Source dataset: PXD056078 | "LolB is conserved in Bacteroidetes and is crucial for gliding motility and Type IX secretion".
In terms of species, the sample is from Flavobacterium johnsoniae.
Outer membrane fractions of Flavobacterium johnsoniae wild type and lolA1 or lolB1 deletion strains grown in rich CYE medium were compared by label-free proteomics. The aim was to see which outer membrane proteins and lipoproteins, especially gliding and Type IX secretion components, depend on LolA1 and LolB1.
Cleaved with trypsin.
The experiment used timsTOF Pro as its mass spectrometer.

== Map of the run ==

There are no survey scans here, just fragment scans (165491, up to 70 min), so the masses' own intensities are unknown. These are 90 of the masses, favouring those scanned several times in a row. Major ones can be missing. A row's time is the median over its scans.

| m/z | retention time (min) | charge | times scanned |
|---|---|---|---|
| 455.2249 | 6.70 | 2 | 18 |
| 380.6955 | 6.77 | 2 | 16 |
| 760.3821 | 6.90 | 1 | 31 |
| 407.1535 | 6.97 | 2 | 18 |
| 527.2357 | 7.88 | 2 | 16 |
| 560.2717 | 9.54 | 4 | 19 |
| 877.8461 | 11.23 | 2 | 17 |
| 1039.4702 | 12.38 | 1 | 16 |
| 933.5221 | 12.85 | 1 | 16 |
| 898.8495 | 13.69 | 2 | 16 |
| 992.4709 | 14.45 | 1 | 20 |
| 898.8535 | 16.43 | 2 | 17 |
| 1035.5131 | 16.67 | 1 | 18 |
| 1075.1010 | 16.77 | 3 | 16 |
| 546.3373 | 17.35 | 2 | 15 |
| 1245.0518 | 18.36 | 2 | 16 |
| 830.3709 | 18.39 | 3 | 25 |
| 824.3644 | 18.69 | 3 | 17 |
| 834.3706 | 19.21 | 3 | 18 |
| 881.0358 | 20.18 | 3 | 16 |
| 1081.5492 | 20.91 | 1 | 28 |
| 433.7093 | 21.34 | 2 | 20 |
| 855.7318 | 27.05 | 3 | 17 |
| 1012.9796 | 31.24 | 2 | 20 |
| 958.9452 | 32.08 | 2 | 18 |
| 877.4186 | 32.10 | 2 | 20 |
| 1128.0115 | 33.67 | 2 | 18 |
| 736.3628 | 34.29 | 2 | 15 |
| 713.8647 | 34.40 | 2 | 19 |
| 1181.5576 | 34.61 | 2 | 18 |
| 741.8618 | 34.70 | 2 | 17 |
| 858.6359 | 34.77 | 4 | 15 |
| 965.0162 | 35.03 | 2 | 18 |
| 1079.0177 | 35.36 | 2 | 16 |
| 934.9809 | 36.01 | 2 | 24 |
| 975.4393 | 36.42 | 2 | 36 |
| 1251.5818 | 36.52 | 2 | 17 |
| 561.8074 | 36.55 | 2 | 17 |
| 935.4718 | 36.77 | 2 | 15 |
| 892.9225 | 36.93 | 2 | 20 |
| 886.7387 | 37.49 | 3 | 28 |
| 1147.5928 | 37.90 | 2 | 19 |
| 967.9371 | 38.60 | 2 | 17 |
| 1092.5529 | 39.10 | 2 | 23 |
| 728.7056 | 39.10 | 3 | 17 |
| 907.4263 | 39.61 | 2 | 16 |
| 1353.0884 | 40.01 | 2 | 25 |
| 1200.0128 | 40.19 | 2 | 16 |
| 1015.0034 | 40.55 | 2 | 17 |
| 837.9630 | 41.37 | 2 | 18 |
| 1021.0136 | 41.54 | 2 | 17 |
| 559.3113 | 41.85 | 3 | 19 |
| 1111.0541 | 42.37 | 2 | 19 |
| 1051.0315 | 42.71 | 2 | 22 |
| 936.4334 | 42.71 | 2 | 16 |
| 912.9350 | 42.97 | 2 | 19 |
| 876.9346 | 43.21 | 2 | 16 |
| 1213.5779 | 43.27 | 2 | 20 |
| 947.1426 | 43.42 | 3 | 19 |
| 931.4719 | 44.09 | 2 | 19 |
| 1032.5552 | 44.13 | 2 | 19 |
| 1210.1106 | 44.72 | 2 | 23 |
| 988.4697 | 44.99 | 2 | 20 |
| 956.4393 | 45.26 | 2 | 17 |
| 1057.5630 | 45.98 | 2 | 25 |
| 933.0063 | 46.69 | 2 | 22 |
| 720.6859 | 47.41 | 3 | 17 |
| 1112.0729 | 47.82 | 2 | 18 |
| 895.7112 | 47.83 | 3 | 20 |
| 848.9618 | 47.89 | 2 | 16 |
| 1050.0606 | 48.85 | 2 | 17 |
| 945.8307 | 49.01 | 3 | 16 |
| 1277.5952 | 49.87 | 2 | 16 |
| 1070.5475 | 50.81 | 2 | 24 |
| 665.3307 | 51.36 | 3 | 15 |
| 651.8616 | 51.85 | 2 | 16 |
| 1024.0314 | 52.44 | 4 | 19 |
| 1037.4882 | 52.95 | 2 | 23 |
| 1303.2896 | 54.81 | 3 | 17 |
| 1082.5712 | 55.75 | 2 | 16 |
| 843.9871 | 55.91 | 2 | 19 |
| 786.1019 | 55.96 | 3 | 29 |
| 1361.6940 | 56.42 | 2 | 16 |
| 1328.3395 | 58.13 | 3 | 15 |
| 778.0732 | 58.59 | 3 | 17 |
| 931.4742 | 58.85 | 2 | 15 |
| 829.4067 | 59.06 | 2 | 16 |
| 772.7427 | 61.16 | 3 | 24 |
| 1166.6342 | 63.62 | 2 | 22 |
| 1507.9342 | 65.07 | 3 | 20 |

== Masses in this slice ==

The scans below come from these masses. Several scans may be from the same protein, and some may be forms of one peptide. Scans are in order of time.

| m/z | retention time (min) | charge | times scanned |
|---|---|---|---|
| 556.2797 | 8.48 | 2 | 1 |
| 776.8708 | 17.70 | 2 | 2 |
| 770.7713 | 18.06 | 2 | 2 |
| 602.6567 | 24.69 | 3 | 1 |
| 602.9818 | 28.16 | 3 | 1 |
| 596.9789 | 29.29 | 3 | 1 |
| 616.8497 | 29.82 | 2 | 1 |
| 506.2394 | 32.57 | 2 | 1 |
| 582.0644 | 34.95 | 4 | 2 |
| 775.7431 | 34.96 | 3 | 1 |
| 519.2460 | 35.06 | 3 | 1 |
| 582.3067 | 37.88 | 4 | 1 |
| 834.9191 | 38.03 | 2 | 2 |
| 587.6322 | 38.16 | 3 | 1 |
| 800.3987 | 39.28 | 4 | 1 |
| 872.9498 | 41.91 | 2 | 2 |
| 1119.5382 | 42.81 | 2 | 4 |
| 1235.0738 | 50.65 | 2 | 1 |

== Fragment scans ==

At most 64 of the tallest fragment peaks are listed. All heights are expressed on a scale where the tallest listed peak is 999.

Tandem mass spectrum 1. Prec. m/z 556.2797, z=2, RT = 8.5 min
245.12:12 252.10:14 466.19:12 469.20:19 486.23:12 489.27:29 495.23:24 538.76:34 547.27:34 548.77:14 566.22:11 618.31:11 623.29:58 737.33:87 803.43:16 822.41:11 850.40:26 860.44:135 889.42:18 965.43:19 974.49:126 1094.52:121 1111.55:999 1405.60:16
Suggested sequence: HNGSVQNIDK - 0.99
Peak assignments: [(245.12, "y2-NH3"), (489.27, "y4"), (495.23, "b5"), (547.27, "parent-H2O++"), (623.29, "b6"), (737.33, "b7"), (803.43, "y7"), (850.40, "b8"), (860.44, "y8"), (965.43, "b9"), (974.49, "y9"), (1111.55, "parent")]

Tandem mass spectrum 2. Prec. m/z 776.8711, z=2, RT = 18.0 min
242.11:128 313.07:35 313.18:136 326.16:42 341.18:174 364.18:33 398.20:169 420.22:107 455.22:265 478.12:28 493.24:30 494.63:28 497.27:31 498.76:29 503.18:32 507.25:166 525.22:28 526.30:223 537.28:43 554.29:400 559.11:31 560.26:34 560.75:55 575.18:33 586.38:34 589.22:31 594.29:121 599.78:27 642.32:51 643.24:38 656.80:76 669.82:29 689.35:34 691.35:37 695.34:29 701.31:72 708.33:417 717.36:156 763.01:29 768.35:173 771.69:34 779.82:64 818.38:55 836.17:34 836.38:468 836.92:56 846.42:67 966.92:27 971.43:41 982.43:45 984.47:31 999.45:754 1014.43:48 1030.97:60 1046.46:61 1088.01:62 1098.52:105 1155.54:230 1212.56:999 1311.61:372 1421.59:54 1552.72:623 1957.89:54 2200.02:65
Suggested sequence: no peptide assigned

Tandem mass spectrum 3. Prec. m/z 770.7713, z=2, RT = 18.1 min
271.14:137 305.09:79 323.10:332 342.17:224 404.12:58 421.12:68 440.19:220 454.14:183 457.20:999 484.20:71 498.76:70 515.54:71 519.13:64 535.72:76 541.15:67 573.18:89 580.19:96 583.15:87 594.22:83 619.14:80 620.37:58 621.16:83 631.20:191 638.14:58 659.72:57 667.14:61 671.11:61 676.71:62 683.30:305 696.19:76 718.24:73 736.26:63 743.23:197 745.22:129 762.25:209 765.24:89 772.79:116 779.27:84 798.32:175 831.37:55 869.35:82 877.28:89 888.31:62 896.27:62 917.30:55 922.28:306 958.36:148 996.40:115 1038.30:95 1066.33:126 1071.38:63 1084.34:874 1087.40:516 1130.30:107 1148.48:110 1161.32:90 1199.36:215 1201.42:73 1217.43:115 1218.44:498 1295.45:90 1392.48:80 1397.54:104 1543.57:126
Suggested sequence: AQAADPEDC(cam)EMC(cam)GS - 0.99
Peak assignments: [(271.14, "b3"), (305.09, "y3-H2O"), (323.10, "y3"), (342.17, "b4"), (454.14, "y4"), (457.20, "b5"), (683.30, "b7"), (762.25, "parent-NH3++"), (798.32, "b8"), (958.36, "b9"), (1066.33, "y9-H2O"), (1084.34, "y9"), (1087.40, "b10"), (1199.36, "y10"), (1201.42, "b11-NH3"), (1218.44, "b11")]

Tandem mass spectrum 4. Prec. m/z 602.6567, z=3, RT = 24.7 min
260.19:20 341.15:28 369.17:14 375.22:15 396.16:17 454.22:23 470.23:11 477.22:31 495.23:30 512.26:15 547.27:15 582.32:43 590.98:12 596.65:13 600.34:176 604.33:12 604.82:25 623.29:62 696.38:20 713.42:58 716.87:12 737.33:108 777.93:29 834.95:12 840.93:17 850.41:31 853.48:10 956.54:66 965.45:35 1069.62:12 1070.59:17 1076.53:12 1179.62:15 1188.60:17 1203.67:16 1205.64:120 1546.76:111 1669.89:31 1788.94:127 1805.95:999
Relative to scan 1, the neutral mass is about 694.40 Da heavier. Shared peaks include scan 1's b5, b6, b7, b8 and b9.
Suggested sequence: HNGSVQNIDKIPQDLK - 0.99
Peak assignments: [(341.15, "int(PQD)"), (369.17, "b7++"), (375.22, "y3"), (396.16, "b4"), (477.22, "b5-H2O"), (495.23, "b5"), (547.27, "b10++"), (596.65, "parent-H2O+++"), (600.34, "y5"), (623.29, "b6"), (713.42, "y6"), (737.33, "b7"), (777.93, "y14++"), (834.95, "y15++"), (850.41, "b8"), (956.54, "y8"), (965.45, "b9"), (1069.62, "y9"), (1188.60, "b11-H2O"), (1546.76, "b14"), (1805.95, "parent")]

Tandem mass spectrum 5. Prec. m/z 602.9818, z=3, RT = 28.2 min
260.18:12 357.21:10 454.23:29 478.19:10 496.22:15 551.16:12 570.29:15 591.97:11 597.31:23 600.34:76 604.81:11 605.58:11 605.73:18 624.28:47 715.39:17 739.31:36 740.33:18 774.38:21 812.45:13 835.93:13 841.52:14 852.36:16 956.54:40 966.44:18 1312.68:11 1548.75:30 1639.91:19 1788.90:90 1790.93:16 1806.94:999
Relative to scan 4, this peptide measures about 0.98 Da heavier. Shared peaks include scan 4's y5 and y8. Moved by the same mass: that scan's b9 to 966.44.
Suggested sequence: HN(deam)GSVQNIDKIPQDLK - 0.80
Peak assignments: [(357.21, "y6++"), (496.22, "b5"), (597.31, "parent-NH3+++"), (600.34, "y5"), (624.28, "b6"), (774.38, "b14++"), (841.52, "y7"), (956.54, "y8"), (966.44, "b9"), (1806.94, "parent")]

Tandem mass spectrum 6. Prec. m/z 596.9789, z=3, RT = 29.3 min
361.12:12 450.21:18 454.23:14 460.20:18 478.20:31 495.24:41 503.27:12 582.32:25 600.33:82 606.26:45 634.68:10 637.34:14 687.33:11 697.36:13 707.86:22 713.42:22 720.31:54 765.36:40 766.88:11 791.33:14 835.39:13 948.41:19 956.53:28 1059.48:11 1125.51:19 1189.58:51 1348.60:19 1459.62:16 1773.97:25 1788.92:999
Relative to scan 4, the neutral mass is about 17.03 Da lighter. The peaks in common include that scan's y5, y6 and y8. Shifted by that mass: that scan's b5 to 478.20, b6 to 606.26, b7 to 720.31, b9 to 948.41.
Suggested sequence: HN(-nh3)GSVQNIDKIPQDLK - 0.70
Peak assignments: [(361.12, "b4-H2O"), (450.21, "a5"), (454.23, "int(IPQD)"), (460.20, "b5-H2O"), (478.20, "b5"), (503.27, "y4"), (582.32, "y5-H2O"), (600.33, "y5"), (606.26, "b6"), (707.86, "b13++"), (713.42, "y6"), (720.31, "b7"), (765.36, "b14++"), (948.41, "b9"), (956.53, "y8"), (1059.48, "b10-NH3"), (1189.58, "b11"), (1788.92, "parent")]

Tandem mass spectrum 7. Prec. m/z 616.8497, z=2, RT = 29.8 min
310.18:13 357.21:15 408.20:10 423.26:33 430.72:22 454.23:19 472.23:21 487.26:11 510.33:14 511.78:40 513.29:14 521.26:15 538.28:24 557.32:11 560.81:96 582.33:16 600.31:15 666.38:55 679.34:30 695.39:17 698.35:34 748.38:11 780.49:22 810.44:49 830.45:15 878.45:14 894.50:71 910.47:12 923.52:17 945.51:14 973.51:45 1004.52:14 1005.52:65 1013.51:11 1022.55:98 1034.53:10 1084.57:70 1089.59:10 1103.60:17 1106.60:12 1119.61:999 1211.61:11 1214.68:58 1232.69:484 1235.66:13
Suggested sequence: IPQDLKDLYK - 0.99
Peak assignments: [(310.18, "y2"), (357.21, "int(DLK)"), (423.26, "y3"), (454.23, "b4"), (511.78, "y8++"), (521.26, "y4-NH3"), (538.28, "y4"), (582.33, "int(PQDLK)"), (666.38, "y5"), (810.44, "b7"), (894.50, "y7"), (923.52, "b8"), (1005.52, "y8-NH3"), (1022.55, "y8"), (1119.61, "y9"), (1232.69, "parent")]

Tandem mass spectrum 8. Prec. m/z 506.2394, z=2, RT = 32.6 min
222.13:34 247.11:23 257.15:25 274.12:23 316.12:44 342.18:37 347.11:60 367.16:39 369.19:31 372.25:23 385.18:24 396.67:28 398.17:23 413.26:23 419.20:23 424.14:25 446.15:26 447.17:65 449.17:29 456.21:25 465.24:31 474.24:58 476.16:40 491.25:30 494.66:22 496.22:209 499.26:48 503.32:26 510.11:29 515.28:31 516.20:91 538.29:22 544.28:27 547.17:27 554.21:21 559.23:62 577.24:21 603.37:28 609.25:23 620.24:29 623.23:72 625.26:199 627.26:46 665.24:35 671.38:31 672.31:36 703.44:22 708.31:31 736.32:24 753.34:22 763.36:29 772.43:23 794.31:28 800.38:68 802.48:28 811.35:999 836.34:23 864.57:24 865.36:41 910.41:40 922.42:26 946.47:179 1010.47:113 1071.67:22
Suggested sequence: TVWEMSMK - 0.98
Peak assignments: [(369.19, "b3-H2O"), (447.17, "int(WEM)"), (496.22, "y4"), (625.26, "y5"), (794.31, "y6-NH3"), (811.35, "y6"), (865.36, "b7"), (910.41, "y7")]

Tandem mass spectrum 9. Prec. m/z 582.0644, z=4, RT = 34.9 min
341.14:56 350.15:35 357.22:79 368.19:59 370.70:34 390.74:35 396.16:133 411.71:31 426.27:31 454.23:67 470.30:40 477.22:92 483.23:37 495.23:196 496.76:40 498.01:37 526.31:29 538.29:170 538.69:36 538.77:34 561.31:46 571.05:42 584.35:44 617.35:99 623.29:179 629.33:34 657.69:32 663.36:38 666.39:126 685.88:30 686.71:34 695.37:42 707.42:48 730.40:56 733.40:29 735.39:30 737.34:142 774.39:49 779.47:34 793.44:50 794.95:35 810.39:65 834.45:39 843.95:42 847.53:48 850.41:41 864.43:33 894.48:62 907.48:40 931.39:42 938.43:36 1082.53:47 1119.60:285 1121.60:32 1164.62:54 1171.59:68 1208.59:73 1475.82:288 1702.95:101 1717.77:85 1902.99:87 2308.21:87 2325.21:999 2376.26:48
Against scan 4, the neutral mass is about 519.28 Da heavier. Shared peaks include that scan's b4, b5, b6, b7 and b8. Shifted by that mass: that scan's y3 to 894.48 (y7 here), y5 to 1119.60 (y9 here), y8 to 1475.82 (y12 here).
Suggested sequence: HNGSVQNIDKIPQDLKDLYK - 0.99
Peak assignments: [(357.22, "int(IDK)"), (396.16, "b4"), (454.23, "int(IPQD)"), (470.30, "int(IDKI)"), (477.22, "b5-H2O"), (483.23, "b9++"), (495.23, "b5"), (538.29, "y4"), (623.29, "b6"), (666.39, "y5"), (737.34, "b7"), (779.47, "y6"), (794.95, "y13++"), (850.41, "b8"), (894.48, "y7"), (907.48, "y15-NH3++"), (1119.60, "y9"), (1475.82, "y12"), (1702.95, "y14"), (1902.99, "b17"), (2325.21, "parent")]

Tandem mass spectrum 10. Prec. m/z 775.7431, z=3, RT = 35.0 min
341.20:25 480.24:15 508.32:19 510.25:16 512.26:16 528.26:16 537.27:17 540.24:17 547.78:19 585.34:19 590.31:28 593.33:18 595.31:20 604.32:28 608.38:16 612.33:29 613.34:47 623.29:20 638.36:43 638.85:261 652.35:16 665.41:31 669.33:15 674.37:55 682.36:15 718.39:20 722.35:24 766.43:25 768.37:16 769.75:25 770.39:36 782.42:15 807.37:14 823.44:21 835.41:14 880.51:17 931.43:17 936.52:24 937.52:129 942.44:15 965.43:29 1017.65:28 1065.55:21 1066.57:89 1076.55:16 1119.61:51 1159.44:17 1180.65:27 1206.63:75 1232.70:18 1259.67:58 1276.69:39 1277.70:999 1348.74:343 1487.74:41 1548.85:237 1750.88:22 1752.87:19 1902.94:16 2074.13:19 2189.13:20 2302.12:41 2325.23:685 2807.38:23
Compared with scan 4, this peptide measures about 519.26 Da heavier. Shared peaks include that scan's b6. Moved by the same mass: scan 4's y5 to 1119.61 (y9 here), y6 to 1232.70 (y10 here).
Suggested sequence: HNGSVQNIDKIPQDLKDLYK - 0.90
Peak assignments: [(595.31, "b11-NH3++"), (623.29, "b6"), (652.35, "b12++"), (769.75, "parent-H2O+++"), (1119.61, "y9"), (1206.63, "b11"), (1232.70, "y10"), (2074.13, "y18"), (2325.23, "parent")]

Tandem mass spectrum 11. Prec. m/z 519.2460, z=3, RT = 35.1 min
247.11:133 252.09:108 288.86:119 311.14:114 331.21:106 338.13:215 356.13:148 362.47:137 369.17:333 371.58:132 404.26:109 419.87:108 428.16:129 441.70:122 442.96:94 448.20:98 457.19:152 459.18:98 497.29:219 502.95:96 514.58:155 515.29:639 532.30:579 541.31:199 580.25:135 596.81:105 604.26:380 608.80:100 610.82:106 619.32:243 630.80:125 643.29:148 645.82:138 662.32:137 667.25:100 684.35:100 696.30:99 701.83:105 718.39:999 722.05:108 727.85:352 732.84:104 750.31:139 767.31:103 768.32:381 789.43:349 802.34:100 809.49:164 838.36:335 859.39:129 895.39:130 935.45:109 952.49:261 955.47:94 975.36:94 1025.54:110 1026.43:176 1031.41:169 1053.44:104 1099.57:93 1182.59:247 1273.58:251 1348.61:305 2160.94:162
Suggested sequence: TSMHFYAWQSGLK - 0.99
Peak assignments: [(404.26, "y4"), (448.20, "int(HFY)"), (457.19, "b4"), (515.29, "y5-NH3"), (532.30, "y5"), (604.26, "b5"), (696.30, "b12-H2O++"), (718.39, "y6"), (727.85, "y12++"), (767.31, "b6"), (789.43, "y7"), (838.36, "b7"), (935.45, "y8-NH3"), (952.49, "y8"), (1099.57, "y9")]

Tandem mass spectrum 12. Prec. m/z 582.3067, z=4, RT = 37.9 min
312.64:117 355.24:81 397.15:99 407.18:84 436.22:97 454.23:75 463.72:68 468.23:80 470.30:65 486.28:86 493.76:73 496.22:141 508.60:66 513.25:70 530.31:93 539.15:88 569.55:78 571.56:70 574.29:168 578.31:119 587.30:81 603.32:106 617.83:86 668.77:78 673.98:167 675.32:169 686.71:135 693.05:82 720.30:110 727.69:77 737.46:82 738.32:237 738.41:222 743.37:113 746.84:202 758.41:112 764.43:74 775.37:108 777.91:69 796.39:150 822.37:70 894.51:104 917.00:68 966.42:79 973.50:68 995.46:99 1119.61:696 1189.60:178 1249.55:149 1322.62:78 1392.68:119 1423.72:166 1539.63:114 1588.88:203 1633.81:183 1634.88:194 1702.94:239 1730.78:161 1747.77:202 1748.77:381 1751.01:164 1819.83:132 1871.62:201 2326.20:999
Against scan 9, the neutral mass is about 0.97 Da heavier. The peaks in common include scan 9's y9 and y14. Moved by the same mass: that scan's b7 to 738.32.
Suggested sequence: HN(deam)GSVQNIDKIPQDLKDLYK - 0.85
Peak assignments: [(312.64, "b6++"), (397.15, "b4"), (454.23, "int(IPQD)"), (470.30, "int(IDKI)"), (496.22, "b5"), (530.31, "y13+++"), (720.30, "b7-H2O"), (738.32, "b7"), (738.41, "y12++"), (894.51, "y7"), (966.42, "b9"), (1119.61, "y9"), (1189.60, "b11-H2O"), (1588.88, "y13"), (1702.94, "y14"), (2326.20, "parent")]

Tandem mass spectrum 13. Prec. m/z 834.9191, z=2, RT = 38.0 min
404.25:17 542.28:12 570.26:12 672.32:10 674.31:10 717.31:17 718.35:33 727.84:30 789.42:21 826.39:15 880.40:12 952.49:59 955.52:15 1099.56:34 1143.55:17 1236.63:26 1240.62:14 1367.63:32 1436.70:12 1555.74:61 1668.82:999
Relative to scan 11, this peptide measures about 113.11 Da heavier. Shared peaks include scan 11's y4, y7, y8, y9 and y12++. Moved by the same mass: that scan's b6 to 880.40 (b7 here).
Suggested sequence: LTSMHFYAWQSGLK - 0.99
Peak assignments: [(404.25, "y4"), (542.28, "a5"), (570.26, "b5"), (727.84, "y12++"), (789.42, "y7"), (826.39, "parent-NH3++"), (880.40, "b7"), (952.49, "y8"), (1099.56, "y9"), (1236.63, "y10"), (1367.63, "y11"), (1436.70, "y12-H2O"), (1555.74, "y13"), (1668.82, "parent")]

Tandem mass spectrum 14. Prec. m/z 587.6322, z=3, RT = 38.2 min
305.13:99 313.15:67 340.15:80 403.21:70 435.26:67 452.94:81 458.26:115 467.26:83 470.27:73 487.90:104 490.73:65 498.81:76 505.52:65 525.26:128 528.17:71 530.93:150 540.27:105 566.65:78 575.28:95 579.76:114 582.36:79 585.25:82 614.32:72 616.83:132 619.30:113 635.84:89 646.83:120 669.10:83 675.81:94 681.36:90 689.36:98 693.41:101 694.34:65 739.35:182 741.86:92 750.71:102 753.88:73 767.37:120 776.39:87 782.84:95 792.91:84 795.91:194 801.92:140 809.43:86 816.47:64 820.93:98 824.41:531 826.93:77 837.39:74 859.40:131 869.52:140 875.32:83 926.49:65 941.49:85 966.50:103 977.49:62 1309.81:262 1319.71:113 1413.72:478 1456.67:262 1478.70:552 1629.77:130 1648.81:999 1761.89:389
Suggested sequence: LGLWNEDLKQEIM(ox)R - 0.90
Peak assignments: [(305.13, "y2-NH3"), (458.26, "y7-H2O++"), (467.26, "y7++"), (470.27, "b4"), (530.93, "y12+++"), (739.35, "y11++"), (795.91, "y12++"), (824.41, "y13++"), (869.52, "y7-CH4SO"), (1413.72, "y11-CH4SO")]

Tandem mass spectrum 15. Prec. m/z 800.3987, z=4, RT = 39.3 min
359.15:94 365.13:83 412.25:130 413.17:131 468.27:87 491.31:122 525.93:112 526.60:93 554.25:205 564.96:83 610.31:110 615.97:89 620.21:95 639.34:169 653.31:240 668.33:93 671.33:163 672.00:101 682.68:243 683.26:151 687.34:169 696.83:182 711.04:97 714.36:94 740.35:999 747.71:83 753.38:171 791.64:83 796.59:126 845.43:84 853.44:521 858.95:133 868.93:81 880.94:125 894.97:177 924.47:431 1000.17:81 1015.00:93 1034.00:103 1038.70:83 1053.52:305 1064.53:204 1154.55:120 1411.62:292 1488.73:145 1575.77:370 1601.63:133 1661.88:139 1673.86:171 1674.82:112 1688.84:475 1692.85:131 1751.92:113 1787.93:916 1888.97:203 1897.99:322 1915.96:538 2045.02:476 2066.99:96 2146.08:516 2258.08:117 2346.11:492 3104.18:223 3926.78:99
Suggested sequence: FTLNNDKKEETAPSLVQETEAISVEDYK - 0.90
Peak assignments: [(525.93, "b14+++"), (554.25, "y4"), (610.31, "b10++"), (639.34, "b17+++"), (653.31, "y5"), (687.34, "b12-H2O++"), (740.35, "y6"), (853.44, "y7"), (924.47, "y8"), (1053.52, "y9"), (1064.53, "b19-H2O++"), (1154.55, "y10"), (1488.73, "b13"), (1575.77, "b14"), (1688.84, "b15"), (1692.85, "y15-H2O"), (1787.93, "b16"), (1897.99, "b17-H2O"), (1915.96, "b17"), (2045.02, "b18"), (2146.08, "b19"), (2258.08, "b20-NH3"), (2346.11, "b21")]

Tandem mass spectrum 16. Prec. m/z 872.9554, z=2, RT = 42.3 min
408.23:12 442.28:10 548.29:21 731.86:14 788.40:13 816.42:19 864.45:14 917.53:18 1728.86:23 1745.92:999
Suggested sequence: LGLWNEDLKQEIMR - 0.60
Peak assignments: [(548.29, "y4"), (816.42, "y13++"), (864.45, "parent-NH3++"), (917.53, "y7")]

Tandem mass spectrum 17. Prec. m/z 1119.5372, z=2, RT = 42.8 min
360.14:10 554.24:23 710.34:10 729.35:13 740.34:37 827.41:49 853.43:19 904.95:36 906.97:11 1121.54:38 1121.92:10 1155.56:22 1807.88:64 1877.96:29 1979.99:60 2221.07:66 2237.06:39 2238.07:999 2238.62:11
Against scan 15, this peptide measures about 960.51 Da lighter. Shared peaks include that scan's y6 and y7. Moved by the same mass: scan 15's b16 to 827.41 (b8 here).
Suggested sequence: EETAPSLVQETEAISVEDYK - 0.90
Peak assignments: [(360.14, "b3"), (554.24, "y4"), (710.34, "b7-H2O"), (740.34, "y6"), (827.41, "b8"), (853.43, "y7"), (1807.88, "y16"), (1979.99, "y18")]

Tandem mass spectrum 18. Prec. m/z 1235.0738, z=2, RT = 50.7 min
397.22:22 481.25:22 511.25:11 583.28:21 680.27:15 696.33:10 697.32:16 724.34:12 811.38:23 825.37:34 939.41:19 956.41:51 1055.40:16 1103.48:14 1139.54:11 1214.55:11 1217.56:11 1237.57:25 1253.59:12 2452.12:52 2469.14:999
Suggested sequence: GYFIDQSQSLNLFMQDANYSK - 0.99
Peak assignments: [(481.25, "b4"), (511.25, "y4"), (697.32, "y6"), (724.34, "b6"), (811.38, "b7"), (825.37, "y7"), (939.41, "b8"), (956.41, "y8"), (1103.48, "y9"), (1139.54, "b10"), (1253.59, "b11"), (2469.14, "parent")]

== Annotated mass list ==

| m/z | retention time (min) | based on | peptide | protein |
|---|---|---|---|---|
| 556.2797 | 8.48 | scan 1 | HNGSVQNIDK | Ribonucleoside-diphosphate reductase (A0A1M5T9S9) |
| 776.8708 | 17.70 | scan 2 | unknown | - |
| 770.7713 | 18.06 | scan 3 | AQAADPEDC(cam)EMC(cam)GS | Ribonucleoside-diphosphate reductase (A0A1M5T9S9) |
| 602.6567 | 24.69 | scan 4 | HNGSVQNIDKIPQDLK | Ribonucleoside-diphosphate reductase (A0A1M5T9S9) |
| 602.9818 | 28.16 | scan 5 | HN(deam)GSVQNIDKIPQDLK (uncertain) | Ribonucleoside-diphosphate reductase (A0A1M5T9S9), if the peptide is right |
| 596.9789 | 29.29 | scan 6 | HN(-nh3)GSVQNIDKIPQDLK (uncertain) | Ribonucleoside-diphosphate reductase (A0A1M5T9S9), if the peptide is right |
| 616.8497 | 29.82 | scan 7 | IPQDLKDLYK | Ribonucleoside-diphosphate reductase (A0A1M5T9S9) |
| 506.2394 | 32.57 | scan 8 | TVWEMSMK | Ribonucleoside-diphosphate reductase (A0A1M5T9S9) |
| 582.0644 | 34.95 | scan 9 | HNGSVQNIDKIPQDLKDLYK | Ribonucleoside-diphosphate reductase (A0A1M5T9S9) |
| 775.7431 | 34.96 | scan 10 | HNGSVQNIDKIPQDLKDLYK | Ribonucleoside-diphosphate reductase (A0A1M5T9S9) |
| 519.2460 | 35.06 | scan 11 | TSMHFYAWQSGLK | Ribonucleoside-diphosphate reductase (A0A1M5T9S9) |
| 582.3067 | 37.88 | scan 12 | HN(deam)GSVQNIDKIPQDLKDLYK | Ribonucleoside-diphosphate reductase (A0A1M5T9S9) |
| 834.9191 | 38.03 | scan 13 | LTSMHFYAWQSGLK | Ribonucleoside-diphosphate reductase (A0A1M5T9S9) |
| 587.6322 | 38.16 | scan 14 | LGLWNEDLKQEIM(ox)R | Ribonucleoside-diphosphate reductase (A0A1M5T9S9) |
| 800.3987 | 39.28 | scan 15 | FTLNNDKKEETAPSLVQETEAISVEDYK | Ribonucleoside-diphosphate reductase (A0A1M5T9S9) |
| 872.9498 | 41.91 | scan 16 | LGLWNEDLKQEIMR (uncertain) | Ribonucleoside-diphosphate reductase (A0A1M5T9S9), if the peptide is right |
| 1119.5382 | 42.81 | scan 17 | EETAPSLVQETEAISVEDYK | Ribonucleoside-diphosphate reductase (A0A1M5T9S9) |
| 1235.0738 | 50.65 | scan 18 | GYFIDQSQSLNLFMQDANYSK | Ribonucleoside-diphosphate reductase (A0A1M5T9S9) |

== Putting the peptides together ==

- Scans 1, 3, 4, 7, 8, 9, 10, 11, 12, 13, 14, 15, 17 and 18: 12 peptides of Ribonucleoside-diphosphate reductase (SAMN05444388_11141, A0A1M5T9S9). These scans cover residues 649-690, 700-734, 751-778 and 784-797 of its 797 residues. Scans 5, 6 and 16 may belong here too.